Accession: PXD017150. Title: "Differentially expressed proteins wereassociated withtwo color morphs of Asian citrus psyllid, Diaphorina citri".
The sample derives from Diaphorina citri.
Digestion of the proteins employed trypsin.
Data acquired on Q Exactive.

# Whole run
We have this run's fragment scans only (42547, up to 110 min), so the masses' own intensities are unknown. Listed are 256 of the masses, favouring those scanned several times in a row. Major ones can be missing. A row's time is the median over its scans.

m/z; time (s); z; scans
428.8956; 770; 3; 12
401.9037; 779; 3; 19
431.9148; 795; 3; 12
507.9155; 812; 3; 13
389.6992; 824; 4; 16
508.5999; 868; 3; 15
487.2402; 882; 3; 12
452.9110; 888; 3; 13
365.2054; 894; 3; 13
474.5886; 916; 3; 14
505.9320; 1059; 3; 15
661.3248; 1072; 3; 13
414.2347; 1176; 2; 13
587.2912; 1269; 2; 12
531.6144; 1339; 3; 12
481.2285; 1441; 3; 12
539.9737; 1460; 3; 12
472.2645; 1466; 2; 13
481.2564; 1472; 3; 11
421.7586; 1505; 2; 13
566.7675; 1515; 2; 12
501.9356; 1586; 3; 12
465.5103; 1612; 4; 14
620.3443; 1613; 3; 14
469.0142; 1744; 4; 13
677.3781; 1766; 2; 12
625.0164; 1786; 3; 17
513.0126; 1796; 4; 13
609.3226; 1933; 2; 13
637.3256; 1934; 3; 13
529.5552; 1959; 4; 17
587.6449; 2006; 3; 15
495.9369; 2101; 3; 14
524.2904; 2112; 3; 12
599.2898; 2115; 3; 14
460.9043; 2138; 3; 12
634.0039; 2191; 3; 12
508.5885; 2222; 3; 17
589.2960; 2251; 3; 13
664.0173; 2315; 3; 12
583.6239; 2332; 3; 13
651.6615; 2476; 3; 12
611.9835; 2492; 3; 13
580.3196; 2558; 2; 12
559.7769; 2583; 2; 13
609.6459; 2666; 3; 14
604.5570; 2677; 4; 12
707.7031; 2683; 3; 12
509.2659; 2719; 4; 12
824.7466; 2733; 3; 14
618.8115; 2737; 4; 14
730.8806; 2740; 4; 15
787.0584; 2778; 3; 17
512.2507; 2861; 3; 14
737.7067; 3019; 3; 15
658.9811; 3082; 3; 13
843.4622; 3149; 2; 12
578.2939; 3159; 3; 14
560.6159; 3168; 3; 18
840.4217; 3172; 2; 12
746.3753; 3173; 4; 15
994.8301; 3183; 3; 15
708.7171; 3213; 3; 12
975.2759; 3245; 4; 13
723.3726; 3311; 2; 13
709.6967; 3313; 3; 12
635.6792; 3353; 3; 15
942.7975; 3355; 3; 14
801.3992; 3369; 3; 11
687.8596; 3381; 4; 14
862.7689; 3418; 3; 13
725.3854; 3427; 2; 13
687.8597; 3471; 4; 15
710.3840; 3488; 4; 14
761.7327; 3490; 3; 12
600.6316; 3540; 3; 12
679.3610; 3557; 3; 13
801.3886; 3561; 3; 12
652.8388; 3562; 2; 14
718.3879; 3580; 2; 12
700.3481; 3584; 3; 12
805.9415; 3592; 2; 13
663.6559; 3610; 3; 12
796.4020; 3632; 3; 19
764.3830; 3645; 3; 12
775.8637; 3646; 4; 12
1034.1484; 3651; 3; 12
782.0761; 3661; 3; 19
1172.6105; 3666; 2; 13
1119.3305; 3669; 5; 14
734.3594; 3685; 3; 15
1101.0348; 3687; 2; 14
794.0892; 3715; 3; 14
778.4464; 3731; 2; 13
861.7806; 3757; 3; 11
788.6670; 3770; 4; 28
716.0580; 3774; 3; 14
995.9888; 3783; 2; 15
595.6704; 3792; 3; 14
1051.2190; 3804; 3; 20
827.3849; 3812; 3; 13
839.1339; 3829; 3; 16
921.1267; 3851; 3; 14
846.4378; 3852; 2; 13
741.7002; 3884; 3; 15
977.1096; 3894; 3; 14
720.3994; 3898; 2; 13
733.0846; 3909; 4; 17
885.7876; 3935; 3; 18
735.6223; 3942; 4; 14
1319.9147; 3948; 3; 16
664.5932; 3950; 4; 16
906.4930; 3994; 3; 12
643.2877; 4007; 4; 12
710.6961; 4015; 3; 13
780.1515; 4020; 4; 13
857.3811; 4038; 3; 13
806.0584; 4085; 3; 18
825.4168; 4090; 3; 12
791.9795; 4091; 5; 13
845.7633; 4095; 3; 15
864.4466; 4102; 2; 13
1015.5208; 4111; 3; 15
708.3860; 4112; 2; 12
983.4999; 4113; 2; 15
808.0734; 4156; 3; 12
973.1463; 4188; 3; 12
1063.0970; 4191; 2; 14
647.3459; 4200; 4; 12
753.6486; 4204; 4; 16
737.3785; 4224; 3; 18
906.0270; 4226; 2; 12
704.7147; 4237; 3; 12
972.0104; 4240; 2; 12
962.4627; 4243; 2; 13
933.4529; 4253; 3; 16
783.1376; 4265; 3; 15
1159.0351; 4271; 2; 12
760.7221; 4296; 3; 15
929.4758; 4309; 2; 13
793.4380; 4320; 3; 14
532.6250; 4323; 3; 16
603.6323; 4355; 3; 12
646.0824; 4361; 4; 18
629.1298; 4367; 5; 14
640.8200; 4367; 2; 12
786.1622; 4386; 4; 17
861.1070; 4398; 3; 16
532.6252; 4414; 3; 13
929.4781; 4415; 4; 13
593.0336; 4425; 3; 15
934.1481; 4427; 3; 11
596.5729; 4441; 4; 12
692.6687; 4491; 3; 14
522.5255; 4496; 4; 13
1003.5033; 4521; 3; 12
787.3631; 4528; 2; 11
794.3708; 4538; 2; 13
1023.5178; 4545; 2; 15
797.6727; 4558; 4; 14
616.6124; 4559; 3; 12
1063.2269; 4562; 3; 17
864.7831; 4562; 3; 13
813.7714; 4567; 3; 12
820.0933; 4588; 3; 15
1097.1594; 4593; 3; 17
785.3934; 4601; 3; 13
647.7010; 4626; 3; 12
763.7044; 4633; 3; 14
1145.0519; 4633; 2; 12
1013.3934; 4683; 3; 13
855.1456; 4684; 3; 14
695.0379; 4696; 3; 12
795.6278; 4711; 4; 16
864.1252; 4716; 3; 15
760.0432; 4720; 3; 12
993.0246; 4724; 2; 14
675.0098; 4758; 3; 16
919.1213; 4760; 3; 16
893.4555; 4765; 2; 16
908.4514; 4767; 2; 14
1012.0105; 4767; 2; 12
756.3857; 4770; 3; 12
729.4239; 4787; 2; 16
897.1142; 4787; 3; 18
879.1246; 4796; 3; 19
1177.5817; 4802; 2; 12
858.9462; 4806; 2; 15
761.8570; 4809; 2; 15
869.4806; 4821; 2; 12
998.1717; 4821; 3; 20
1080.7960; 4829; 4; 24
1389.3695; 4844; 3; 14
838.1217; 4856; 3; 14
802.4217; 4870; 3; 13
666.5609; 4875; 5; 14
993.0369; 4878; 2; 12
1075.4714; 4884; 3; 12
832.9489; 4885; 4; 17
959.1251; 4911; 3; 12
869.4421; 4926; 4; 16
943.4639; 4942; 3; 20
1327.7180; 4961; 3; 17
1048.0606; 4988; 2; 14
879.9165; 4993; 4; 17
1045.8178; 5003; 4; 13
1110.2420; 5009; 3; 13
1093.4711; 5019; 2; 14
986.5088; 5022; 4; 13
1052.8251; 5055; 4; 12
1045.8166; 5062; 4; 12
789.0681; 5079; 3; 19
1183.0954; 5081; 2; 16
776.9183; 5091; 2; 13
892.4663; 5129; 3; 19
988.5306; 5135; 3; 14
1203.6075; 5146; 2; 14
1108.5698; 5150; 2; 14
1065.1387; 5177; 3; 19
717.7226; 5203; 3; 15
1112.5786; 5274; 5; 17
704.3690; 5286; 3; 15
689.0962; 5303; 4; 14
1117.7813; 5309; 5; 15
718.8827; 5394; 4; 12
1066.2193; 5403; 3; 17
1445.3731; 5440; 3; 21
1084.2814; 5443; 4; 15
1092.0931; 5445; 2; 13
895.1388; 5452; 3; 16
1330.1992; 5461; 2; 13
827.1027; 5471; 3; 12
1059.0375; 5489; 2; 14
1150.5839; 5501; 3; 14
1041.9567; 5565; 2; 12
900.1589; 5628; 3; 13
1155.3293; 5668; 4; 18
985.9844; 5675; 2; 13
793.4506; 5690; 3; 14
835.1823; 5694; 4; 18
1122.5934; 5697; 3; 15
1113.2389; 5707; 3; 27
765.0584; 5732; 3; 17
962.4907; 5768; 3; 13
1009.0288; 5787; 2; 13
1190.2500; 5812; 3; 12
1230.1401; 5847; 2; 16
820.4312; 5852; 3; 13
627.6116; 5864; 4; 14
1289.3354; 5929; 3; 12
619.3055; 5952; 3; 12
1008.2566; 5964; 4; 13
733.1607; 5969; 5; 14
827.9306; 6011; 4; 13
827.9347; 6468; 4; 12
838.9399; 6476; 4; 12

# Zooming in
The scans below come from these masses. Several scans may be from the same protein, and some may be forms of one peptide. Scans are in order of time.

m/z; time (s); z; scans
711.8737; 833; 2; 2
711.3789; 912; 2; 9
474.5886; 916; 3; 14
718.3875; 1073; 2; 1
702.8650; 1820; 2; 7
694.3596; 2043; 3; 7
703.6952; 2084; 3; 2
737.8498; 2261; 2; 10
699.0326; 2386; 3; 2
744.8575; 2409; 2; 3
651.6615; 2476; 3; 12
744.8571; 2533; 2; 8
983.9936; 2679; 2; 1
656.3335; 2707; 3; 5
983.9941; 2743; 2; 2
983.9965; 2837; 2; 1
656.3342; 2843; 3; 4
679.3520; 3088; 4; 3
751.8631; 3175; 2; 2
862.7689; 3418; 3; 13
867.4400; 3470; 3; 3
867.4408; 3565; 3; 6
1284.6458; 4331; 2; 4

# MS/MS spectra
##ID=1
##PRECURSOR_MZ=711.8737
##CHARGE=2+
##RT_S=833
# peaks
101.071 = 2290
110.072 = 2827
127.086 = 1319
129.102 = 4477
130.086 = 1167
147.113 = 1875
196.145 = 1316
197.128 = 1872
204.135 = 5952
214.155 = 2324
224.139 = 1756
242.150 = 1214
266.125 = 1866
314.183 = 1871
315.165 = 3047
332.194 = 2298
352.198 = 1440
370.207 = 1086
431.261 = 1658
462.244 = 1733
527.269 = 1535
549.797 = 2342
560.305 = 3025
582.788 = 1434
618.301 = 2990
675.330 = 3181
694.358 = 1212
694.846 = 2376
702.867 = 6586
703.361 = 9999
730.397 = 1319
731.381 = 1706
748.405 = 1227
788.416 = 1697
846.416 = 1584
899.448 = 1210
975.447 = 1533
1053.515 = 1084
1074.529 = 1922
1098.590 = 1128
Best match: QLQHQLN(deam)EVQGK - firm, 99%
Peak identities:
y1: 147.113
y2: 204.135
y3: 332.194
y4: 431.261
y5: 560.305
y6: 675.330
y7: 788.416
y9(2+): 527.269
b2: 242.150
b3: 370.207
b6: 748.405
y1-H2O: 129.102
y1-NH3: 130.086
y3-H2O: 314.183
y3-NH3: 315.165
y8-NH3: 899.448
y10-NH3(2+): 582.788
b2-H2O: 224.139
b3-H2O: 352.198
b5-NH3: 618.301
b6-H2O: 730.397
b6-NH3: 731.381
b7-NH3: 846.416
b8-NH3: 975.447
b9-NH3: 1074.529
a1: 101.071
a2: 214.155
prec-H2O(2+): 702.867
prec-NH3(2+): 703.361
QH internal: 266.125
Imm-H: 110.072

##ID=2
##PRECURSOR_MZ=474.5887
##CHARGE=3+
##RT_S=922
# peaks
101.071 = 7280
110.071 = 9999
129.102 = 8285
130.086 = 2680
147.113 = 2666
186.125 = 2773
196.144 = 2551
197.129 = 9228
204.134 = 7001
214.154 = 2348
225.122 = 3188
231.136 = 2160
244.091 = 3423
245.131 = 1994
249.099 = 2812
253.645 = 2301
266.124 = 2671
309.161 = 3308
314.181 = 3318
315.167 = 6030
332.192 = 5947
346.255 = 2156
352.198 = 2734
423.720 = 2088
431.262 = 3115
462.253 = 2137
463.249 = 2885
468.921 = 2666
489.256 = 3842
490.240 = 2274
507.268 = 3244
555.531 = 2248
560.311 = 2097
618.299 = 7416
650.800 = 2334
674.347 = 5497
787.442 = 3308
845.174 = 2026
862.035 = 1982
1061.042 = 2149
Relative to scan 1, the neutral mass is about 0.99 Da lighter. Recurring here: that scan's y1, y2, y3, y4 and y5. Moved by the same mass: that scan's y6 to 674.347, y7 to 787.442.
Best match: QLQHQLNEVQGK - firm, 99%
Peak identities:
y1: 147.113
y2: 204.134
y3: 332.192
y4: 431.262
y5: 560.311
y6: 674.347
y7: 787.442
b4: 507.268
y1-H2O: 129.102
y1-NH3: 130.086
y2-H2O: 186.125
y3-H2O: 314.181
y3-NH3: 315.167
b2-NH3: 225.122
b3-H2O: 352.198
b4-H2O: 489.256
b4-NH3: 490.240
b4-H2O(2+): 245.131
b5-NH3: 618.299
b5-H2O(2+): 309.161
a1: 101.071
a2: 214.154
NE internal: 244.091
QH internal: 266.124
Imm-H: 110.071

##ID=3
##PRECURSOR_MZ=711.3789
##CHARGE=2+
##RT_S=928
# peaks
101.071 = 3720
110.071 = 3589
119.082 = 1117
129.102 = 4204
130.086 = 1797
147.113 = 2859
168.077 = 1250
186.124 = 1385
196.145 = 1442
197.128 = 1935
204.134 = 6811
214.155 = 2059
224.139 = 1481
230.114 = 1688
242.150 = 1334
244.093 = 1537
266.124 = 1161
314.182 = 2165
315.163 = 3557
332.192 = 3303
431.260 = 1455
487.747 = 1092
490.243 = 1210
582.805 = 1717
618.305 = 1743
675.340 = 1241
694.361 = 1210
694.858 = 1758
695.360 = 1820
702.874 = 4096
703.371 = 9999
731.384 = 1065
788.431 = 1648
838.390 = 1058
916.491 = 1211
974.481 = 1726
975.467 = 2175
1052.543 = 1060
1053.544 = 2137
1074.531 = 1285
Same neutral mass as scan 2, at another charge and at about the same time. Shared peaks include scan 2's y1, y2, y3 and y4.
Best match: QLQHQLNEVQGK - firm, 99%
Peak identities:
y1: 147.113
y2: 204.134
y3: 332.192
y4: 431.260
y9: 1052.543
b2: 242.150
y1-H2O: 129.102
y1-NH3: 130.086
y2-H2O: 186.124
y3-H2O: 314.182
y3-NH3: 315.163
b2-H2O: 224.139
b4-NH3: 490.243
b5-NH3: 618.305
b6-NH3: 731.384
a1: 101.071
a2: 214.155
NE internal: 244.093
QH internal: 266.124
Imm-H: 110.071

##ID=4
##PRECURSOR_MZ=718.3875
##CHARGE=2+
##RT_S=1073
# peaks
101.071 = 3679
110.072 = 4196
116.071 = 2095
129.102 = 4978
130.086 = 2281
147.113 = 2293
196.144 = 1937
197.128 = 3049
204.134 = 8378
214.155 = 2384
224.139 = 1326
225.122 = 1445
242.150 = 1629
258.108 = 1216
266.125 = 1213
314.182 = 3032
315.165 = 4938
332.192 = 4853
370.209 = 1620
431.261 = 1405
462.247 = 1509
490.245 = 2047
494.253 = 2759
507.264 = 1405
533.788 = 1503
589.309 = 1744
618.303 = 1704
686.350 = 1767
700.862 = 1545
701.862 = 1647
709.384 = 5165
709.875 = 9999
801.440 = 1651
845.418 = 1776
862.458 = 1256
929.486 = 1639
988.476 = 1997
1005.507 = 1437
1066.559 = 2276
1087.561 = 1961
Compared with scan 2, the neutral mass is about 14.02 Da heavier. Recurring here: scan 2's b4, y1, y2, y3 and y4. Shifted by that mass: scan 2's y7 to 801.440.
Best match: QLQHQLNE(me)VQGK - good, 90%
Peak identities:
y1: 147.113
y2: 204.134
y3: 332.192
y4: 431.261
y7: 801.440
y9: 1066.559
y9(2+): 533.788
b2: 242.150
b3: 370.209
b4: 507.264
b7: 862.458
b8: 1005.507
y1-H2O: 129.102
y1-NH3: 130.086
y3-H2O: 314.182
y3-NH3: 315.165
y10-NH3(2+): 589.309
b2-H2O: 224.139
b2-NH3: 225.122
b4-NH3: 490.245
b5-NH3: 618.303
b7-NH3: 845.418
b8-NH3: 988.476
b8-H2O(2+): 494.253
b9-NH3: 1087.561
a1: 101.071
a2: 214.155
prec-H2O(2+): 709.384
prec-NH3(2+): 709.875
NE(me) internal: 258.108
QH internal: 266.125
Imm-H: 110.072

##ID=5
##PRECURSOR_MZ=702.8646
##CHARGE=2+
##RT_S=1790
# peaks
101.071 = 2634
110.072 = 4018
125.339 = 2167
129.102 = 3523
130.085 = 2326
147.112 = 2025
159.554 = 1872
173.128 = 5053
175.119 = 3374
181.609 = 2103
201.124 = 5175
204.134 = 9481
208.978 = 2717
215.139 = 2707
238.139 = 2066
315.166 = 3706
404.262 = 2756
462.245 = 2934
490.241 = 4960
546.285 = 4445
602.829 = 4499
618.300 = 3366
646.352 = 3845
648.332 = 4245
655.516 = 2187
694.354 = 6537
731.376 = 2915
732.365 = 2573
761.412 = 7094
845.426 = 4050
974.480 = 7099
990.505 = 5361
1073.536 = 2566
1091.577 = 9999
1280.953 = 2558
Compared with scan 2, this peptide measures about 17.03 Da lighter. Shared peaks include scan 2's y1 and y2. Shifted by that mass: scan 2's b4 to 490.241.
Best match: (pyro)-QLQHQLNEVQGK - firm, 99%
Peak identities:
y1: 147.112
y2: 204.134
b4: 490.241
b5: 618.300
b6: 731.376
b7: 845.426
b9: 1073.536
y1-H2O: 129.102
y1-NH3: 130.085
y3-NH3: 315.166
a4: 462.245
prec-NH3(2+): 694.354
Imm-Q: 101.071
Imm-H: 110.072

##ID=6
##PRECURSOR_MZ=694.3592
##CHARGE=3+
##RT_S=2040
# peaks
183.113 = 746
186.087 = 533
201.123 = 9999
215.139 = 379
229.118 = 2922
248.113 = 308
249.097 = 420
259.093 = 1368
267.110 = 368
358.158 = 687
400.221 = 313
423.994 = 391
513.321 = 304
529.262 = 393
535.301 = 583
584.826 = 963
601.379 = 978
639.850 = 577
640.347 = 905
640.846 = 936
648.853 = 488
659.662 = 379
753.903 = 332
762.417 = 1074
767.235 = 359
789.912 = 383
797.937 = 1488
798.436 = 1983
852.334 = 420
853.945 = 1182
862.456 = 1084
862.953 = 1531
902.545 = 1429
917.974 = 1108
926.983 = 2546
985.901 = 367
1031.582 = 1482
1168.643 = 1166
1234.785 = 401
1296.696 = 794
Best match: DLEEANIQHESTLANLRK - firm, 99%
Peak identities:
y5: 601.379
y8: 902.545
y9: 1031.582
y10: 1168.643
y10(2+): 584.826
y11: 1296.696
y11(2+): 648.853
y13(2+): 762.417
y14(2+): 797.937
y15(2+): 862.456
y16(2+): 926.983
b2: 229.118
b3: 358.158
y4-NH3: 513.321
y11-H2O(2+): 639.850
y11-NH3(2+): 640.347
y13-NH3(2+): 753.903
y15-NH3(2+): 853.945
y16-H2O(2+): 917.974
a2: 201.123
AN internal: 186.087
TL internal: 215.139
HE-H2O internal: 249.097
EE internal: 259.093
HE internal: 267.110
TLAN internal: 400.221
y11-NH3(2+) M+1: 640.846
y14(2+) M+1: 798.436
y15(2+) M+1: 862.953

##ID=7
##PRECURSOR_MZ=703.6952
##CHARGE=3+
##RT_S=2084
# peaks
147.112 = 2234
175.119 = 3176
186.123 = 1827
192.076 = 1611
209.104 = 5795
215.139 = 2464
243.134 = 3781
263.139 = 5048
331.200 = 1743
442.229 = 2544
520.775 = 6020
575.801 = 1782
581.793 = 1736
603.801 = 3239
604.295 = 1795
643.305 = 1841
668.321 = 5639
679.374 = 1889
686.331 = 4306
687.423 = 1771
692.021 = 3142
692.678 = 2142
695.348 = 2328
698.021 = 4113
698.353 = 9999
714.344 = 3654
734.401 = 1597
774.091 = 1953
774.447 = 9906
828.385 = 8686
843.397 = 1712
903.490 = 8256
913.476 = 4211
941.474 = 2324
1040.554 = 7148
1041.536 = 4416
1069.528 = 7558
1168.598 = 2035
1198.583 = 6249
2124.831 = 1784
Best match: RDLEEANIQHESTLANLR - firm, 99%
Peak identities:
y1: 175.119
y6: 687.423
y7: 774.447
y8: 903.490
y9: 1040.554
y9(2+): 520.775
y10: 1168.598
b5: 643.305
b6: 714.344
b7: 828.385
b8: 941.474
b9: 1069.528
b10(2+): 603.801
b11(2+): 668.321
y10-H2O(2+): 575.801
a8: 913.476
a9: 1041.536
prec-NH3(3+): 698.021
TL internal: 215.139
LE internal: 243.134
prec-NH3(3+) M+1: 698.353

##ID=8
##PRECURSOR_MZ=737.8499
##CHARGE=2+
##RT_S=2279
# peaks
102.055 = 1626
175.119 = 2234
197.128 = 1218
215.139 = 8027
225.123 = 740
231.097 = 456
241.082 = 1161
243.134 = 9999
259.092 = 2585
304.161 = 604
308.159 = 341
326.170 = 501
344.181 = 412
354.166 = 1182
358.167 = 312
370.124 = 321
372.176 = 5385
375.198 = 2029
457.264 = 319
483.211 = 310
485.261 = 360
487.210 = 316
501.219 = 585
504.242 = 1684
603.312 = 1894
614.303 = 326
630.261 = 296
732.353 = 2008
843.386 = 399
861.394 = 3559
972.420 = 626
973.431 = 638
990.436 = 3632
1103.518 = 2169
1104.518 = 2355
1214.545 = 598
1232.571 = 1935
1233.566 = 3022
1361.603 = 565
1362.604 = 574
Best match: IEELEEEVEAER - firm, 99%
Peak identities:
y1: 175.119
y2: 304.161
y3: 375.198
y4: 504.242
y5: 603.312
y6: 732.353
y7: 861.394
y8: 990.436
y9: 1103.518
y10: 1232.571
y11: 1361.603
b2: 243.134
b3: 372.176
b4: 485.261
b5: 614.303
y4-NH3: 487.210
y7-H2O: 843.386
y8-H2O: 972.420
y10-H2O: 1214.545
b2-H2O: 225.123
b3-H2O: 354.166
a2: 215.139
a3: 344.181
a4: 457.264
EE-CO internal: 231.097
EE-H2O internal: 241.082
EE internal: 259.092
EELE internal: 501.219
Imm-E: 102.055
y8-H2O M+1: 973.431
y9 M+1: 1104.518
y11 M+1: 1362.604

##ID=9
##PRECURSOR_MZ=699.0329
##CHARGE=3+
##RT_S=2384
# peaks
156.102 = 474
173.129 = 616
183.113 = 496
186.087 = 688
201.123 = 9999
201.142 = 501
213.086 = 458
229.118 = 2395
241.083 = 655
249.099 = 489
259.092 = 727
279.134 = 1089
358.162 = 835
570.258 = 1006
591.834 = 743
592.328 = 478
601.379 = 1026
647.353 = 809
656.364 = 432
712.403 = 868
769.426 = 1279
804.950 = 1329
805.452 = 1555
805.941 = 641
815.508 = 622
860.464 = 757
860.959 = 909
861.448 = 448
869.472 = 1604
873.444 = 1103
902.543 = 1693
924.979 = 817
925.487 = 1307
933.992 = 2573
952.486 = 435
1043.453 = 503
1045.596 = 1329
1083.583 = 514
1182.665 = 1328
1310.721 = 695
Relative to scan 6, the neutral mass is about 14.02 Da heavier. Recurring here: scan 6's b2, b3, y5 and y8. Shifted by that mass, divided by the ion's charge: scan 6's y9 to 1045.596, y10 to 1182.665, y10(2+) to 591.834, y11 to 1310.721, y13(2+) to 769.426.
Best match: DLEEANIQHE(me)STLANLRK - good, 90%
Peak identities:
y5: 601.379
y7: 815.508
y8: 902.543
y9: 1045.596
y10: 1182.665
y10(2+): 591.834
y11: 1310.721
y12(2+): 712.403
y13(2+): 769.426
y14(2+): 804.950
y15(2+): 869.472
y16(2+): 933.992
b2: 229.118
b3: 358.162
y11-NH3(2+): 647.353
y15-H2O(2+): 860.464
y15-NH3(2+): 860.959
y16-H2O(2+): 924.979
y16-NH3(2+): 925.487
a2: 201.123
AN internal: 186.087
EE-H2O internal: 241.083
EE internal: 259.092
y14(2+) M+1: 805.452

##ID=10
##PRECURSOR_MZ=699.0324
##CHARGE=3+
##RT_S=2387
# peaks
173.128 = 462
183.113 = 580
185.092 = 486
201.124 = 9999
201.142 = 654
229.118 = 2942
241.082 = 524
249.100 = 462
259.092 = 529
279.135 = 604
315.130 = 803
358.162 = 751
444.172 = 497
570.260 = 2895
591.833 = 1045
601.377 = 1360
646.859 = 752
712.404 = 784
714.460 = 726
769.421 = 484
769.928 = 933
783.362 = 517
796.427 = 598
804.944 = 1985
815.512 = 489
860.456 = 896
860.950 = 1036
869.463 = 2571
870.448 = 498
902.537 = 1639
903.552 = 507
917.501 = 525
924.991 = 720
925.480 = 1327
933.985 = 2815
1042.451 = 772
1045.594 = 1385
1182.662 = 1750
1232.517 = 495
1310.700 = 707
The same precursor as scan 9 and at about the same time. Recurring here: scan 9's y10, y10(2+), y11, y12(2+), y13(2+), y14(2+), y15(2+) and y16(2+).
Best match: DLEEANIQHE(me)STLANLRK - good, 90%
Peak identities:
y5: 601.377
y6: 714.460
y7: 815.512
y8: 902.537
y9: 1045.594
y10: 1182.662
y10(2+): 591.833
y11: 1310.700
y12(2+): 712.404
y13(2+): 769.421
y14(2+): 804.944
y15(2+): 869.463
y16(2+): 933.985
b2: 229.118
b3: 358.162
b14(2+): 783.362
y11-H2O(2+): 646.859
y14-NH3(2+): 796.427
y15-H2O(2+): 860.456
y15-NH3(2+): 860.950
y16-H2O(2+): 924.991
y16-NH3(2+): 925.480
a2: 201.124
EE-H2O internal: 241.082
EE internal: 259.092
EAN internal: 315.130
EEAN internal: 444.172

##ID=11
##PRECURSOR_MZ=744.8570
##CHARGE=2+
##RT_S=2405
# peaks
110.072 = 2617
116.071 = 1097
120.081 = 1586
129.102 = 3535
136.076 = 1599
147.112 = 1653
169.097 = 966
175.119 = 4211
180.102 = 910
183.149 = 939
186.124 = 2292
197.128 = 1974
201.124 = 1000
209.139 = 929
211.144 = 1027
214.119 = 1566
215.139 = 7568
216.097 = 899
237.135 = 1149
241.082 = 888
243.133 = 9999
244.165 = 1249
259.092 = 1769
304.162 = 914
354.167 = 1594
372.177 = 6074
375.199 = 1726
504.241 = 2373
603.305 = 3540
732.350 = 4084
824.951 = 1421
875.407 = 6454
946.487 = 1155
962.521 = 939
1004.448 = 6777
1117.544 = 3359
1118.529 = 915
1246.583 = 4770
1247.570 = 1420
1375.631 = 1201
Compared with scan 8, this peptide measures about 14.01 Da heavier. Recurring here: that scan's b2, b3, y1, y2, y3, y4, y5 and y6. Shifted by that mass: that scan's y7 to 875.407, y8 to 1004.448, y9 to 1117.544, y10 to 1246.583, y11 to 1375.631.
Best match: IEELEE(me)EVEAER - good, 90%
Peak identities:
y1: 175.119
y2: 304.162
y3: 375.199
y4: 504.241
y5: 603.305
y6: 732.350
y7: 875.407
y8: 1004.448
y9: 1117.544
y10: 1246.583
y11: 1375.631
b2: 243.133
b3: 372.177
b3-H2O: 354.167
a2: 215.139
EE-H2O internal: 241.082
EE internal: 259.092

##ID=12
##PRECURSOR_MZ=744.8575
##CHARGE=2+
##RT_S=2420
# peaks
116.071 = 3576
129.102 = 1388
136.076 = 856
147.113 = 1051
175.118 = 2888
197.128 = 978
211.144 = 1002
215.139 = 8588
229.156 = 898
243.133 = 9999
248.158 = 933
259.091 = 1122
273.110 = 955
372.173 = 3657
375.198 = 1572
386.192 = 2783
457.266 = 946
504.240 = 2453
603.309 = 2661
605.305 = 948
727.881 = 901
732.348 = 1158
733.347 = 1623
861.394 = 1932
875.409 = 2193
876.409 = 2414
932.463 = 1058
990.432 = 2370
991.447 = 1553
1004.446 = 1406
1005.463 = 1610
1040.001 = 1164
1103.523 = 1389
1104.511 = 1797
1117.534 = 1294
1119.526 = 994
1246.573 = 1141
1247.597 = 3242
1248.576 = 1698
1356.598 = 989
Best match: IEELEE(me)EVEAER - speculative, 35% or IEELE(me)EEVEAER - speculative, 30% or IEE(me)LEEEVEAER - speculative, 20%
Positional isomers that this scan does not fully resolve.
Peak identities for the first candidate:
y1: 175.118
y3: 375.198
y4: 504.240
y5: 603.309
y6: 732.348
y7: 875.409
y8: 1004.446
y9: 1117.534
y10: 1246.573
b2: 243.133
b3: 372.173
a2: 215.139
EE internal: 259.091
EE(me) internal: 273.110
LEE(me) internal: 386.192
y7 M+1: 876.409

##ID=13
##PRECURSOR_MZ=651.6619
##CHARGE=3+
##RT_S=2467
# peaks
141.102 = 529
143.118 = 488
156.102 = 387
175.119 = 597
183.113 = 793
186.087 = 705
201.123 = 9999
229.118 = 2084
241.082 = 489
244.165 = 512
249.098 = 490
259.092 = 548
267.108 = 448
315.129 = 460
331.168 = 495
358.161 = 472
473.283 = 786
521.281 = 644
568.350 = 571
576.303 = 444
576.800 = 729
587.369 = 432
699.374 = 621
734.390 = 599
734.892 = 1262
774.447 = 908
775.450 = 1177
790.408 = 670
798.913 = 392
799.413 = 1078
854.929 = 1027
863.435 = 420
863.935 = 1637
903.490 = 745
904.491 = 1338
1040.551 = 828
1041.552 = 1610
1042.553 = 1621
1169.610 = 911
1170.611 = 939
Compared with scan 6, the neutral mass is about 128.09 Da lighter. The peaks in common include scan 6's b2 and b3. Shifted by that mass: that scan's y5 to 473.283 (y4 here), y8 to 774.447 (y7 here), y9 to 903.490 (y8 here), y10 to 1040.551 (y9 here).
Best match: DLEEANIQHESTLANLR - good, 90%
Peak identities:
y1: 175.119
y4: 473.283
y7: 774.447
y8: 903.490
y9: 1040.551
b2: 229.118
b3: 358.161
a2: 201.123
AN internal: 186.087
EE-H2O internal: 241.082
HE-H2O internal: 249.098
EE internal: 259.092
HE internal: 267.108
EAN internal: 315.129

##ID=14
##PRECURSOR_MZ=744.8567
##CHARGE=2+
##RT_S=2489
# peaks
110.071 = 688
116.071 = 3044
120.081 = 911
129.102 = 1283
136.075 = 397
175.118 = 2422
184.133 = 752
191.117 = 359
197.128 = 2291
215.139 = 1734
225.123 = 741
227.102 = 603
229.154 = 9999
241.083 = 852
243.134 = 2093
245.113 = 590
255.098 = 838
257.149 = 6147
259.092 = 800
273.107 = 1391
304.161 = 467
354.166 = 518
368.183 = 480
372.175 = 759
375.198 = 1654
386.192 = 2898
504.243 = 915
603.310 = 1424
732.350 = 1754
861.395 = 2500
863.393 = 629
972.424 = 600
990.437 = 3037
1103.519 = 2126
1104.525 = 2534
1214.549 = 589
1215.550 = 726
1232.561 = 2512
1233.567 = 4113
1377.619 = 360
Same precursor as scan 11. A modification may sit on another residue here, which would move the fragments between the two sites. Shared peaks include that scan's y1, y2, y3, y4, y5 and y6.
Best match: IE(me)ELEEEVEAER - good, 85%
Peak identities:
y1: 175.118
y2: 304.161
y3: 375.198
y4: 504.243
y5: 603.310
y6: 732.350
y7: 861.395
y8: 990.437
y9: 1103.519
y10: 1232.561
b2: 257.149
b3: 386.192
y8-H2O: 972.424
y10-H2O: 1214.549
b3-H2O: 368.183
a2: 229.154
EL-CO internal: 215.139
EL-H2O internal: 225.123
EE-H2O internal: 241.083
EL internal: 243.134
E(me)E-CO internal: 245.113
E(me)E-H2O internal: 255.098
EE internal: 259.092
E(me)E internal: 273.107
ELE-H2O internal: 354.166
ELE internal: 372.175
y9 M+1: 1104.525
y10-H2O M+1: 1215.550

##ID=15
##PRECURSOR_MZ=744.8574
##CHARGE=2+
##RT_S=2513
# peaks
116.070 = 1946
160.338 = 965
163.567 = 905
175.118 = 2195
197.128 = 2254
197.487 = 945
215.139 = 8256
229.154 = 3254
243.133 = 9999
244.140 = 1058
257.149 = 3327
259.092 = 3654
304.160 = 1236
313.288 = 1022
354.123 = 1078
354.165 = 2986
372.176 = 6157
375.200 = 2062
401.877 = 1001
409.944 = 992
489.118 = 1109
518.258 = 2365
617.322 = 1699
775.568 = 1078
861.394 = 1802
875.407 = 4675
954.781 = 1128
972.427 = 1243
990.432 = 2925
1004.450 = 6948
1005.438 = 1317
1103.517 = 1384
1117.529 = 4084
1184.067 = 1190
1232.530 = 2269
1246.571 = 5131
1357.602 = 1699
The same precursor as scan 11, but 2 min later. A modification may sit on another residue here, which would move the fragments between the two sites. Shared peaks include that scan's b3, y1, y2, y3, y7, y8, y9 and y10.
Best match: IEELEEEVE(me)AER - good, 90%
Peak identities:
y1: 175.118
y2: 304.160
y3: 375.200
y4: 518.258
y5: 617.322
y7: 875.407
y8: 1004.450
y9: 1117.529
y10: 1246.571
b2: 243.133
b3: 372.176
y11-H2O: 1357.602
b3-H2O: 354.165
a2: 215.139
EE internal: 259.092

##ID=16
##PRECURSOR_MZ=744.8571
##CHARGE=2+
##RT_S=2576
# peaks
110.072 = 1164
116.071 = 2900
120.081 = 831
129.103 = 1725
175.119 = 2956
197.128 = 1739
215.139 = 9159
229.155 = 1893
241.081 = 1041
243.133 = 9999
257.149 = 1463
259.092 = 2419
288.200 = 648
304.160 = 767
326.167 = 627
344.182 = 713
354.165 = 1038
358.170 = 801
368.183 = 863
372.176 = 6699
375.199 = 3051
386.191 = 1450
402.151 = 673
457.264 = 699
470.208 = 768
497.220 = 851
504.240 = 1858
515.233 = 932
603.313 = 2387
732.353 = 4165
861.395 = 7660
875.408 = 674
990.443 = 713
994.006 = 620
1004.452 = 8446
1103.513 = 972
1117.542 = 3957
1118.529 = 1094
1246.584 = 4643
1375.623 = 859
Same precursor as scan 11, but 3 min later. A modification may sit on another residue here, which would move the fragments between the two sites. Recurring here: that scan's y3, y4, y5, y6, y8, y9, y10 and y11.
Best match: IEELE(me)EEVEAER - fair, 80% or IEELEE(me)EVEAER - speculative, 5%
Positional isomers that this scan does not fully resolve.
Peak identities for the first candidate:
y1: 175.119
y2: 304.160
y3: 375.199
y4: 504.240
y5: 603.313
y6: 732.353
y7: 861.395
y8: 1004.452
y9: 1117.542
y10: 1246.584
y11: 1375.623
b2: 243.133
b3: 372.176
y3-NH3: 358.170
b3-H2O: 354.165
a2: 215.139
a3: 344.182
LE(me)-CO internal: 229.155
EE-H2O internal: 241.081
LE(me) internal: 257.149
EE internal: 259.092
ELE(me)-H2O internal: 368.183
ELE(me) internal: 386.191
E(me)EE internal: 402.151
EELE(me) internal: 515.233

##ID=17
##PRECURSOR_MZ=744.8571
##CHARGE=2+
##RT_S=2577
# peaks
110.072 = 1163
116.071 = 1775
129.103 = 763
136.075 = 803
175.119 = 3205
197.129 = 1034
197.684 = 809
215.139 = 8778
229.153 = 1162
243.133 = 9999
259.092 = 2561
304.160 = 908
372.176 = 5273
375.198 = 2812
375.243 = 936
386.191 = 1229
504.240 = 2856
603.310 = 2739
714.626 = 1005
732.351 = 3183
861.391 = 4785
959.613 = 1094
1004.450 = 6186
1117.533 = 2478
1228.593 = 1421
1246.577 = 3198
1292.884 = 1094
Same precursor as scan 11, but 3 min later. A modification may sit on another residue here, which would move the fragments between the two sites. Recurring here: that scan's y2, y3, y4, y5, y6, y8, y9 and y10.
Best match: IEELE(me)EEVEAER - good, 90%
Peak identities:
y1: 175.119
y2: 304.160
y3: 375.198
y4: 504.240
y5: 603.310
y6: 732.351
y7: 861.391
y8: 1004.450
y9: 1117.533
y10: 1246.577
b2: 243.133
b3: 372.176
a2: 215.139
EE internal: 259.092
ELE(me) internal: 386.191

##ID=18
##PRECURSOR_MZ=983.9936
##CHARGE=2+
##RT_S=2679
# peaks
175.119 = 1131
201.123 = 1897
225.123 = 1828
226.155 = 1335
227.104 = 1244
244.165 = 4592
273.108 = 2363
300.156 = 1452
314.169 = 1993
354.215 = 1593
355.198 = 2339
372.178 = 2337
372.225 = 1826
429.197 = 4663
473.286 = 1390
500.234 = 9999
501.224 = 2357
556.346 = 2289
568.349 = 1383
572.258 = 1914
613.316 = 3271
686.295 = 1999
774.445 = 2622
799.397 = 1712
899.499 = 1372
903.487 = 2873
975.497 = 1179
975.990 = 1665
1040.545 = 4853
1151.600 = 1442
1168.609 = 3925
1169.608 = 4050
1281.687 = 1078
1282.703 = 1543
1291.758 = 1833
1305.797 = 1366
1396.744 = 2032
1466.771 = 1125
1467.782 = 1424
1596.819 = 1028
Compared with scan 13, the neutral mass is about 14.01 Da heavier. Recurring here: scan 13's y1, y4, y7, y8 and y9. Shifted by that mass: scan 13's b3 to 372.178.
Best match: DLE(me)EANIQHESTLANLR - tentative, 60% or D(me)LEEANIQHESTLANLR - speculative, 30%
Positional isomers that this scan does not fully resolve.
Peak identities for the first candidate:
y1: 175.119
y4: 473.286
y7: 774.445
y8: 903.487
y9: 1040.545
y10: 1168.609
y11: 1281.687
y13: 1466.771
b3: 372.178
b4: 501.224
b5: 572.258
b6: 686.295
b7: 799.397
y10-NH3: 1151.600
a2: 201.123
prec-NH3(2+): 975.497
y10 M+1: 1169.608
y13 M+1: 1467.782

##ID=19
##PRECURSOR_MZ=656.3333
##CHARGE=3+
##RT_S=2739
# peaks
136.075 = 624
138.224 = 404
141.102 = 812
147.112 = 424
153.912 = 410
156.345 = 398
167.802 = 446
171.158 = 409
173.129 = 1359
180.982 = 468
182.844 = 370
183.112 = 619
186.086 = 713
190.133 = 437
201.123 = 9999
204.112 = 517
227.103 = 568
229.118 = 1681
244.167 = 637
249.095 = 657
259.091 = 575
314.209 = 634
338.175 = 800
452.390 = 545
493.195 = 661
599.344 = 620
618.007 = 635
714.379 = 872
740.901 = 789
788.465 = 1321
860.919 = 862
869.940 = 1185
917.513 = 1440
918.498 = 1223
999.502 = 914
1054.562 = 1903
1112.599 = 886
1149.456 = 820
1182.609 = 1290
Best match: DLEEANIQHESTLANLR(me) - speculative, 25% or DLEEANIQHE(me)STLANLR - speculative, 10%
Positional isomers that this scan does not fully resolve.
Peak identities for the first candidate:
y7: 788.465
y8: 917.513
y9: 1054.562
y10: 1182.609
y13(2+): 740.901
y15(2+): 869.940
b2: 229.118
y15-H2O(2+): 860.919
a2: 201.123
AN internal: 186.086
EE internal: 259.091

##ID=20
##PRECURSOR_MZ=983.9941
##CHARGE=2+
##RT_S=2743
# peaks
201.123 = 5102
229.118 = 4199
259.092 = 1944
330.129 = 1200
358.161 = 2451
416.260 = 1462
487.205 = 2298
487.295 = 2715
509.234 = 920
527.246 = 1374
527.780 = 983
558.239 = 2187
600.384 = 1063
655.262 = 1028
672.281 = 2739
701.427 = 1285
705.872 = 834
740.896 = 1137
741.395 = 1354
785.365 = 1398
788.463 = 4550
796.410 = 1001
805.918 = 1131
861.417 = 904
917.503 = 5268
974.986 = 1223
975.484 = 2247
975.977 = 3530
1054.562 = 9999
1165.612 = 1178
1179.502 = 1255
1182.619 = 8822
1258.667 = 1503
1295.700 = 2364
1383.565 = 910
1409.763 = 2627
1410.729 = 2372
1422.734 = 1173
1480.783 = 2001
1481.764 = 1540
Relative to scan 13, the neutral mass is about 14.01 Da heavier. Shared peaks include that scan's b2 and b3. Shifted by that mass: that scan's y4 to 487.295, y7 to 788.463, y8 to 917.503, y9 to 1054.562.
Best match: DLEEANIQHESTLANLR(me) - good, 85%
Peak identities:
y3: 416.260
y4: 487.295
y5: 600.384
y6: 701.427
y7: 788.463
y8: 917.503
y9: 1054.562
y9(2+): 527.780
y10: 1182.619
y11: 1295.700
y13: 1480.783
y13(2+): 740.896
b2: 229.118
b3: 358.161
b4: 487.205
b5: 558.239
b6: 672.281
b7: 785.365
y14-H2O(2+): 796.410
y15-NH3(2+): 861.417
b6-NH3: 655.262
a2: 201.123
prec-H2O(2+): 974.986
prec-NH3(2+): 975.484
EE internal: 259.092
EEA internal: 330.129
y13(2+) M+1: 741.395
prec-NH3(2+) M+1: 975.977

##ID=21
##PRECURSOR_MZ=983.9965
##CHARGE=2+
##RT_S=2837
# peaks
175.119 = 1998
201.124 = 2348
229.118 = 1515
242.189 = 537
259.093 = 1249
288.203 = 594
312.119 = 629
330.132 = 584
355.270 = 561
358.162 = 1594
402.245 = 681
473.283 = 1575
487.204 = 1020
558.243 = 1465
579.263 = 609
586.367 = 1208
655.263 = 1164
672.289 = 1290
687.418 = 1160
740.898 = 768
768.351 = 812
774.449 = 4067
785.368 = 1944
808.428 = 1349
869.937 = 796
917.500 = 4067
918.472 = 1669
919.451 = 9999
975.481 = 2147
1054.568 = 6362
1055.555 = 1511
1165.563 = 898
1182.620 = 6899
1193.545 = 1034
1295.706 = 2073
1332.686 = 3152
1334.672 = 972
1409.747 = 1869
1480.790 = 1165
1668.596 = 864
The same precursor as scan 20, but 2 min later. A modification may sit on another residue here, which would move the fragments between the two sites. The peaks in common include scan 20's b6, b7, y8, y9, y10, y11, y13 and y13(2+).
Best match: DLEEANIQHE(me)STLANLR - good, 90%
Peak identities:
y1: 175.119
y2: 288.203
y3: 402.245
y4: 473.283
y5: 586.367
y6: 687.418
y7: 774.449
y8: 917.500
y9: 1054.568
y10: 1182.620
y11: 1295.706
y12: 1409.747
y13: 1480.790
y13(2+): 740.898
y15(2+): 869.937
b2: 229.118
b3: 358.162
b4: 487.204
b5: 558.243
b6: 672.289
b7: 785.368
b10: 1193.545
b6-NH3: 655.263
b7-NH3: 768.351
a2: 201.124
prec-NH3(2+): 975.481
EE internal: 259.093
EEA-H2O internal: 312.119
EEA internal: 330.132

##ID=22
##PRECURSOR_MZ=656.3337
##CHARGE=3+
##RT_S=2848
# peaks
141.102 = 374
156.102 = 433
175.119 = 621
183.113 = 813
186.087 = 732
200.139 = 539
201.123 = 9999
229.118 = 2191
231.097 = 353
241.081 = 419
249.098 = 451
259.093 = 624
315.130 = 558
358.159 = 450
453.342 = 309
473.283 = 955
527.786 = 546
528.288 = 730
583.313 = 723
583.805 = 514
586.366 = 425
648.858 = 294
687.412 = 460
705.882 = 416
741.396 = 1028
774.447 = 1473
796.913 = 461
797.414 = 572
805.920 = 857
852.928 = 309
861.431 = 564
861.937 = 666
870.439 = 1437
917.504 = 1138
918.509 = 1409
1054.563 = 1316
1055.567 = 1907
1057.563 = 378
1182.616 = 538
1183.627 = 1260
The same neutral mass as scan 21, in a different charge state and at about the same time. Recurring here: that scan's y1, y4, y5, y6, y7, y8, y9 and y10.
Best match: DLEEANIQHE(me)STLANLR - good, 90%
Peak identities:
y1: 175.119
y4: 473.283
y5: 586.366
y6: 687.412
y7: 774.447
y8: 917.504
y9: 1054.563
y9(2+): 527.786
y10: 1182.616
b2: 229.118
b3: 358.159
y14-NH3(2+): 796.913
y15-NH3(2+): 861.431
a2: 201.123
AN internal: 186.087
E(me)S internal: 231.097
EE-H2O internal: 241.081
EE internal: 259.093
EAN internal: 315.130
y14-NH3(2+) M+1: 797.414
y15-NH3(2+) M+1: 861.937

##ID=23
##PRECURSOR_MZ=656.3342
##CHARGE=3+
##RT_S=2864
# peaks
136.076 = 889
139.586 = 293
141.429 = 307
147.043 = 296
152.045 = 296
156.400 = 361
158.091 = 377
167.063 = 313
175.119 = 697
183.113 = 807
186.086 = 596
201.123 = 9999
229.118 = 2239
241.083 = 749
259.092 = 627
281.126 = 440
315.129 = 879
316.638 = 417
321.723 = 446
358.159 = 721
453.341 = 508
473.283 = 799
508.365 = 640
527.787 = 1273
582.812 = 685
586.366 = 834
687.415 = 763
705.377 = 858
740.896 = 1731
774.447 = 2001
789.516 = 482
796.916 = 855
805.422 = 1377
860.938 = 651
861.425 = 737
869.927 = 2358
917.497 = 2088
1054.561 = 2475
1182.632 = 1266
The same precursor as scan 22 and at about the same time. Shared peaks include scan 22's y4, y5, y6, y7, y8, y9, y9(2+) and y10.
Best match: DLEEANIQHE(me)STLANLR - good, 90%
Peak identities:
y1: 175.119
y4: 473.283
y5: 586.366
y6: 687.415
y7: 774.447
y8: 917.497
y9: 1054.561
y9(2+): 527.787
y10: 1182.632
y12(2+): 705.377
y13(2+): 740.896
y14(2+): 805.422
b2: 229.118
b3: 358.159
y1-NH3: 158.091
y10-H2O(2+): 582.812
y15-H2O(2+): 860.938
y15-NH3(2+): 861.425
a2: 201.123
AN internal: 186.086
EE-H2O internal: 241.083
EE internal: 259.092
HE(me) internal: 281.126
EAN internal: 315.129

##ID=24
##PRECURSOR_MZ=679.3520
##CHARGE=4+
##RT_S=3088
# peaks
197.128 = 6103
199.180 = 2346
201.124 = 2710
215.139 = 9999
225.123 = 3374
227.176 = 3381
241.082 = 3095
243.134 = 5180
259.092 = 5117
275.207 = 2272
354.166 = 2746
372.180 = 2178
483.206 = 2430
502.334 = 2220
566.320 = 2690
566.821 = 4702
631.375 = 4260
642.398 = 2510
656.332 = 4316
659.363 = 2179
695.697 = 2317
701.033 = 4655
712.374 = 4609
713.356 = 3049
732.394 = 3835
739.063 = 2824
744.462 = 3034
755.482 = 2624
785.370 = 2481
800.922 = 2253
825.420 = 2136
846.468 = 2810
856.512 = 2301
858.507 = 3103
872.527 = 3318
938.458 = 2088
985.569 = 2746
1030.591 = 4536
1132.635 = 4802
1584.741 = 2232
Best match: ELEELGERLEEAGGATSAQIELNKK - good, 90%
Peak identities:
y2: 275.207
y4: 502.334
y5: 631.375
y6: 744.462
y7: 872.527
y9: 1030.591
y10(2+): 566.320
y20(3+): 701.033
b2: 243.134
b3: 372.180
b2-H2O: 225.123
b3-H2O: 354.166
b4-H2O: 483.206
b8-H2O: 938.458
a2: 215.139
EE-H2O internal: 241.082
EE internal: 259.092

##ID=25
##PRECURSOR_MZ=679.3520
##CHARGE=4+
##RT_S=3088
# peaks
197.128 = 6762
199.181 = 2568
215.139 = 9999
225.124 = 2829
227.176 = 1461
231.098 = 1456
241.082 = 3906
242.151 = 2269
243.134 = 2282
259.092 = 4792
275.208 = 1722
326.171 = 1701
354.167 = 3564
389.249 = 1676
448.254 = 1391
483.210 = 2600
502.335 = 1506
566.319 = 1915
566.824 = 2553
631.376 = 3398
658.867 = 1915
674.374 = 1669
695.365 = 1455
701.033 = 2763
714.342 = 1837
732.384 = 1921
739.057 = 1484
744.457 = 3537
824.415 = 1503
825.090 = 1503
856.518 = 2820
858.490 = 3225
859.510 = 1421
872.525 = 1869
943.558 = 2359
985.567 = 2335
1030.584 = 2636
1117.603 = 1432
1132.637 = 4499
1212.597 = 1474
Same precursor as scan 24 and at about the same time. Shared peaks include that scan's y2, y4, y5, y6, y7, y9, y10(2+) and y20(3+).
Best match: ELEELGERLEEAGGATSAQIELNKK - firm, 99%
Peak identities:
y2: 275.208
y3: 389.249
y4: 502.335
y5: 631.376
y6: 744.457
y7: 872.525
y8: 943.558
y9: 1030.584
y10(2+): 566.319
y13(2+): 658.867
y20(3+): 701.033
b2: 243.134
b2-H2O: 225.124
b3-H2O: 354.167
b4-H2O: 483.210
a2: 215.139
EE-CO internal: 231.098
EE-H2O internal: 241.082
QI internal: 242.151
EE internal: 259.092
y10(2+) M+1: 566.824

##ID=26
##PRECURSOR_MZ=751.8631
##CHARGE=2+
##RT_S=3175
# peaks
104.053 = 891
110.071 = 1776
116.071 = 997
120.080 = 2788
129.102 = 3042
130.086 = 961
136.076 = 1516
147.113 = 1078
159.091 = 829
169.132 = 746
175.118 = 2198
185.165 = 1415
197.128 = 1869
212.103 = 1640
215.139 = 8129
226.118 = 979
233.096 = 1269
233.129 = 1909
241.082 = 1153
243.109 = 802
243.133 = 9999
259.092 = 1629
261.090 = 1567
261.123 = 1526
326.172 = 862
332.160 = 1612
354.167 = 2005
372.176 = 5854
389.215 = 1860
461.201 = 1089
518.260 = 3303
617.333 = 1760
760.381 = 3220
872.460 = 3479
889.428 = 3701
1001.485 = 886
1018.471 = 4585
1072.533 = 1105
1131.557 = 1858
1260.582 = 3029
Relative to scan 15, the neutral mass is about 14.01 Da heavier. Shared peaks include scan 15's b2, b3, y1, y4 and y5. Shifted by that mass: scan 15's y3 to 389.215, y7 to 889.428, y8 to 1018.471, y9 to 1131.557, y10 to 1260.582.
Best match: IEELEEE(me)VEAE(me)R - good, 85%
Peak identities:
y1: 175.118
y3: 389.215
y4: 518.260
y5: 617.333
y6: 760.381
y7: 889.428
y8: 1018.471
y9: 1131.557
y10: 1260.582
b2: 243.133
b3: 372.176
b3-H2O: 354.167
a2: 215.139
EE-H2O internal: 241.082
EE internal: 259.092

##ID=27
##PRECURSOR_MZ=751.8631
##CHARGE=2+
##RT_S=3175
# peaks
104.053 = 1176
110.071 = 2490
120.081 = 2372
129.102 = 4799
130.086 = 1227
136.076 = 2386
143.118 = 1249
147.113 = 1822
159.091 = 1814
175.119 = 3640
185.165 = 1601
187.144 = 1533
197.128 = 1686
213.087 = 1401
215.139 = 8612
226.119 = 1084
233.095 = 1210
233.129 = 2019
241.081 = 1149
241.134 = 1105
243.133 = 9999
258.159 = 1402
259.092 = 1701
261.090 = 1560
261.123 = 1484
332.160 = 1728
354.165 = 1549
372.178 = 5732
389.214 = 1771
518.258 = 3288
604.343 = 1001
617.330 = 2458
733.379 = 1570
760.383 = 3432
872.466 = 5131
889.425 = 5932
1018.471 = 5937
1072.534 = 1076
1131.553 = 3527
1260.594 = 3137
The same precursor as scan 26 and at about the same time. Shared peaks include that scan's y3, y4, y5, y6, y7, y8, y9 and y10.
Best match: IEELEEE(me)VEAE(me)R - good, 85%
Peak identities:
y1: 175.119
y3: 389.214
y4: 518.258
y5: 617.330
y6: 760.383
y7: 889.425
y8: 1018.471
y9: 1131.553
y10: 1260.594
b2: 243.133
b3: 372.178
b3-H2O: 354.165
a2: 215.139
EE-H2O internal: 241.081
EE internal: 259.092

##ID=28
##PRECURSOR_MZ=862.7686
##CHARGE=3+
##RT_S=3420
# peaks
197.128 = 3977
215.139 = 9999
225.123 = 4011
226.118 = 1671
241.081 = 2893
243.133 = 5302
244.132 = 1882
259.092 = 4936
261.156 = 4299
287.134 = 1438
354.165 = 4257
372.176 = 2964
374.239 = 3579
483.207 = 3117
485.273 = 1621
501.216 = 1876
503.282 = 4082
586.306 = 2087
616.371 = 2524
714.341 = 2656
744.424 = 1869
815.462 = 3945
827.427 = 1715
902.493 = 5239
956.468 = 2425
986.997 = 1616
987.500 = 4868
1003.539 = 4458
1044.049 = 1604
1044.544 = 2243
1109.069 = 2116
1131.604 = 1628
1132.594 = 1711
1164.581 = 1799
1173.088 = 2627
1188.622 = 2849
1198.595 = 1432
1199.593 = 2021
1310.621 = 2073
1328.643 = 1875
Against scan 24, the neutral mass is about 128.09 Da lighter. Shared peaks include scan 24's b2 and b3. Shifted by that mass: scan 24's y4 to 374.239 (y3 here), y5 to 503.282 (y4 here), y6 to 616.371 (y5 here), y7 to 744.424 (y6 here), y9 to 902.493 (y8 here).
Best match: ELEELGERLEEAGGATSAQIELNK - firm, 99%
Peak identities:
y2: 261.156
y3: 374.239
y4: 503.282
y5: 616.371
y6: 744.424
y7: 815.462
y8: 902.493
y9: 1003.539
y11: 1131.604
y12: 1188.622
y19(2+): 986.997
b2: 243.133
b3: 372.176
b4: 501.216
b8: 956.468
b10: 1198.595
y2-NH3: 244.132
y4-H2O: 485.273
y12-NH3(2+): 586.306
b2-H2O: 225.123
b3-H2O: 354.165
b4-H2O: 483.207
b11-NH3: 1310.621
a2: 215.139
EE-H2O internal: 241.081
EE internal: 259.092
SAQ internal: 287.134
b10 M+1: 1199.593

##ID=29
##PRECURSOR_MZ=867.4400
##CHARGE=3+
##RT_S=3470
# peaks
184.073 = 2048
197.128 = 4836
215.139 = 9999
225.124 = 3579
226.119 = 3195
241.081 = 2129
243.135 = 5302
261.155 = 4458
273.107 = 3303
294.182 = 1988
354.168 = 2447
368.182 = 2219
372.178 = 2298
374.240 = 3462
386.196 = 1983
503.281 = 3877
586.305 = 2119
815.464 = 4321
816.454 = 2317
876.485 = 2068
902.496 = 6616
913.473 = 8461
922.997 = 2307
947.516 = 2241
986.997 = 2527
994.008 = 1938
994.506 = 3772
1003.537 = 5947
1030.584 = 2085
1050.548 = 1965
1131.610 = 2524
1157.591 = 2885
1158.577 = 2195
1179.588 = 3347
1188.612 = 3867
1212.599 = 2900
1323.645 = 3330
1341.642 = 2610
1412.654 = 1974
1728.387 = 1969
Best match: ELEELGERLE(me)EAGGATSAQIELNK - speculative, 35% or ELEELGE(me)RLEEAGGATSAQIELNK - speculative, 35% or ELEELGER(me)LEEAGGATSAQIELNK - speculative, 10%
Positional isomers that this scan does not fully resolve.
Peak identities for the first candidate:
y2: 261.155
y3: 374.240
y4: 503.281
y7: 815.464
y8: 902.496
y9: 1003.537
y11: 1131.610
y12: 1188.612
y19(2+): 994.008
y20(2+): 1050.548
y22(2+): 1179.588
b2: 243.135
b3: 372.178
b10: 1212.599
b11: 1341.642
y12-NH3(2+): 586.305
b2-H2O: 225.124
b3-H2O: 354.168
b11-H2O: 1323.645
a2: 215.139
E(me)E internal: 273.107
y19(2+) M+1: 994.506

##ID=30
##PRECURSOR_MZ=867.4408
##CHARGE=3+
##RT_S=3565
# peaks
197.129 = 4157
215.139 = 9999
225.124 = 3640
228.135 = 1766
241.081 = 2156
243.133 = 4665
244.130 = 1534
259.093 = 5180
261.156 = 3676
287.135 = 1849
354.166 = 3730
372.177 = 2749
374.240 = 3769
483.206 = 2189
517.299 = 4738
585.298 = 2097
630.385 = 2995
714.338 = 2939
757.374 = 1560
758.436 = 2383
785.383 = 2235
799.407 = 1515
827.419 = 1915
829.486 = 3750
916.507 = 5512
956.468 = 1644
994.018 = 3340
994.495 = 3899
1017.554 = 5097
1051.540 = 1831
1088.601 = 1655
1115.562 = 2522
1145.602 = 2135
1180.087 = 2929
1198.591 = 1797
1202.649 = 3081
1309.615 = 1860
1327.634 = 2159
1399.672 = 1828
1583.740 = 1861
Compared with scan 28, the neutral mass is about 14.02 Da heavier. Recurring here: scan 28's b2, b3, b8, b10, y2 and y3. Moved by the same mass: that scan's y4 to 517.299, y5 to 630.385, y6 to 758.436, y7 to 829.486, y8 to 916.507.
Best match: ELEELGERLEEAGGATSAQIE(me)LNK - good, 90%
Peak identities:
y2: 261.156
y3: 374.240
y4: 517.299
y5: 630.385
y6: 758.436
y7: 829.486
y8: 916.507
y9: 1017.554
y10: 1088.601
y11: 1145.602
y12: 1202.649
y19(2+): 994.018
b2: 243.133
b3: 372.177
b8: 956.468
b10: 1198.591
b11: 1327.634
b15: 1583.740
y2-NH3: 244.130
y15-H2O(2+): 757.374
b2-H2O: 225.124
b3-H2O: 354.166
b4-H2O: 483.206
b9-H2O: 1051.540
b11-H2O: 1309.615
a2: 215.139
LN internal: 228.135
EE-H2O internal: 241.081
EE internal: 259.093
SAQ internal: 287.135

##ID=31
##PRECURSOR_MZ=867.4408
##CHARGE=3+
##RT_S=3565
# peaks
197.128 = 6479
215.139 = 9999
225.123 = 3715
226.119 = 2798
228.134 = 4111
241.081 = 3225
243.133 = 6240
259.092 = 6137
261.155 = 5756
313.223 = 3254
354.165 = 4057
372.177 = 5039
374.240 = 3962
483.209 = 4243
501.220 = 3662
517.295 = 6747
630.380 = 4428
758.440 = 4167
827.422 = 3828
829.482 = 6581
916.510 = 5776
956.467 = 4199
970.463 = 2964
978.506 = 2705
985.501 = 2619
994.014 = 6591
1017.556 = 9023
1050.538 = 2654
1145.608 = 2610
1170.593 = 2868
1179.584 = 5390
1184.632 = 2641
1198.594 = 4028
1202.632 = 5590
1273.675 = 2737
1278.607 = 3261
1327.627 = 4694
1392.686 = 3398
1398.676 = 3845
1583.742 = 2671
The same precursor as scan 30 and at about the same time. The peaks in common include scan 30's y5, y6, y7, y8, y9, y11, y12 and y19(2+).
Best match: ELEELGERLEEAGGATSAQIE(me)LNK - good, 90%
Peak identities:
y2: 261.155
y3: 374.240
y4: 517.295
y5: 630.380
y6: 758.440
y7: 829.482
y8: 916.510
y9: 1017.556
y11: 1145.608
y12: 1202.632
y13: 1273.675
y19(2+): 994.014
y20(2+): 1050.538
y22(2+): 1179.584
b2: 243.133
b3: 372.177
b4: 501.220
b8: 956.467
b10: 1198.594
b11: 1327.627
b12: 1398.676
b15: 1583.742
b22(2+): 1170.593
y12-H2O: 1184.632
y19-NH3(2+): 985.501
b2-H2O: 225.123
b3-H2O: 354.165
b4-H2O: 483.209
a2: 215.139
LN internal: 228.134
EE-H2O internal: 241.081
EE internal: 259.092

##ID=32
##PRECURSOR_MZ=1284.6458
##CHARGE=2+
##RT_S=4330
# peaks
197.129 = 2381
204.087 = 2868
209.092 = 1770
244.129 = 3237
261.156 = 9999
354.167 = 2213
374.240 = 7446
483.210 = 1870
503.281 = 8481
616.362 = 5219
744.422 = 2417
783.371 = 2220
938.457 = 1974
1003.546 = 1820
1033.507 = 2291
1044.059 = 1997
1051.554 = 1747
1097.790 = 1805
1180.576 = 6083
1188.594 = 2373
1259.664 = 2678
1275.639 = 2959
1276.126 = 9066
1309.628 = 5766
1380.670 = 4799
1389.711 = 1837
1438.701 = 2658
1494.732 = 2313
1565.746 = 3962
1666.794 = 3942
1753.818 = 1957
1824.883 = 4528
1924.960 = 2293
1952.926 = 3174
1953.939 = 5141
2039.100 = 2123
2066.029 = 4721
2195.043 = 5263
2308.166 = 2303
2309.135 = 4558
Best match: ELEELGE(-h2o)RLEEAGGATSAQIELNK - speculative, 25% or ELE(-h2o)ELGERLEEAGGATSAQIELNK - speculative, 20% or E(-h2o)LEELGERLEEAGGATSAQIELNK - speculative, 15% or ELEE(-h2o)LGERLEEAGGATSAQIELNK - speculative, 15%
Positional isomers that this scan does not fully resolve.
Peak identities for the first candidate:
y2: 261.156
y3: 374.240
y4: 503.281
y5: 616.362
y6: 744.422
y9: 1003.546
y13: 1259.664
b8: 938.457
b9: 1051.554
b10: 1180.576
b11: 1309.628
b12: 1380.670
b14: 1494.732
b15: 1565.746
b15(2+): 783.371
b16: 1666.794
b17: 1753.818
b18: 1824.883
b19: 1952.926
b20: 2066.029
b20(2+): 1033.507
b21: 2195.043
b22: 2308.166
y2-NH3: 244.129
y22-NH3: 2309.135
b3-H2O: 354.167
b4-H2O: 483.210
prec-H2O(2+): 1275.639
prec-NH3(2+): 1276.126
b19 M+1: 1953.939

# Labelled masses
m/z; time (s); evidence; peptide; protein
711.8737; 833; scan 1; QLQHQLN(deam)EVQGK; Myosin heavy chain, muscle-like (A0A3Q0JGS7)
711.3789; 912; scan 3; QLQHQLNEVQGK; Myosin heavy chain, muscle-like (A0A3Q0JGS7)
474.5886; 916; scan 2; QLQHQLNEVQGK; Myosin heavy chain, muscle-like (A0A3Q0JGS7)
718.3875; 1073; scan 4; QLQHQLNE(me)VQGK; Myosin heavy chain, muscle-like (A0A3Q0JGS7)
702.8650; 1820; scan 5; (pyro)-QLQHQLNEVQGK; Myosin heavy chain, muscle-like (A0A3Q0JGS7)
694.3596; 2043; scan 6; DLEEANIQHESTLANLRK; Myosin heavy chain, muscle-like (A0A3Q0JGS7)
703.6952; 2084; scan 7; RDLEEANIQHESTLANLR; Myosin heavy chain, muscle-like (A0A3Q0JGS7)
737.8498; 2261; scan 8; IEELEEEVEAER; Myosin heavy chain, muscle-like (A0A3Q0JGS7)
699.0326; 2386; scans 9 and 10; DLEEANIQHE(me)STLANLRK; Myosin heavy chain, muscle-like (A0A3Q0JGS7)
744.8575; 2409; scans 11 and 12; IEELEE(me)EVEAER; Myosin heavy chain, muscle-like (A0A3Q0JGS7)
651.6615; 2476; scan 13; DLEEANIQHESTLANLR; Myosin heavy chain, muscle-like (A0A3Q0JGS7)
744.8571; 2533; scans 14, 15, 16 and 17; IEELE(me)EEVEAER; Myosin heavy chain, muscle-like (A0A3Q0JGS7)
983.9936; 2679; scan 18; DLE(me)EANIQHESTLANLR (site uncertain); Myosin heavy chain, muscle-like (A0A3Q0JGS7)
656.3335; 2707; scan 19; DLEEANIQHESTLANLR(me) (only a guess); Myosin heavy chain, muscle-like (A0A3Q0JGS7), if the peptide is right
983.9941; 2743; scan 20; DLEEANIQHESTLANLR(me); Myosin heavy chain, muscle-like (A0A3Q0JGS7)
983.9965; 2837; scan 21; DLEEANIQHE(me)STLANLR; Myosin heavy chain, muscle-like (A0A3Q0JGS7)
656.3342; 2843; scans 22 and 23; DLEEANIQHE(me)STLANLR; Myosin heavy chain, muscle-like (A0A3Q0JGS7)
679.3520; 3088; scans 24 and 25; ELEELGERLEEAGGATSAQIELNKK; Myosin heavy chain, muscle-like (A0A3Q0JGS7)
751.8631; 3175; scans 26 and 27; IEELEEE(me)VEAE(me)R; Myosin heavy chain, muscle-like (A0A3Q0JGS7)
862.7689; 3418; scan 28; ELEELGERLEEAGGATSAQIELNK; Myosin heavy chain, muscle-like (A0A3Q0JGS7)
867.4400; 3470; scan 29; ELEELGERLE(me)EAGGATSAQIELNK (only a guess); Myosin heavy chain, muscle-like (A0A3Q0JGS7), if the peptide is right
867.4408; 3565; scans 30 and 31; ELEELGERLEEAGGATSAQIE(me)LNK; Myosin heavy chain, muscle-like (A0A3Q0JGS7)
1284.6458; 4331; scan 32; ELEELGE(-h2o)RLEEAGGATSAQIELNK (only a guess); Myosin heavy chain, muscle-like (A0A3Q0JGS7), if the peptide is right

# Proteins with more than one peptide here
- Scans 1, 2, 3, 4, 5, 6, 7, 8, 9, 10, 11, 12, 13, 14, 15, 16, 17, 18, 20, 21, 22, 23, 24, 25, 26, 27, 28, 30 and 31: 7 peptides of Myosin heavy chain, muscle-like (LOC103520899, A0A3Q0JGS7). These scans cover residues 75-86, 102-126, 136-154 and 211-222 of its 350 residues. Scans 19, 29 and 32 may belong here too.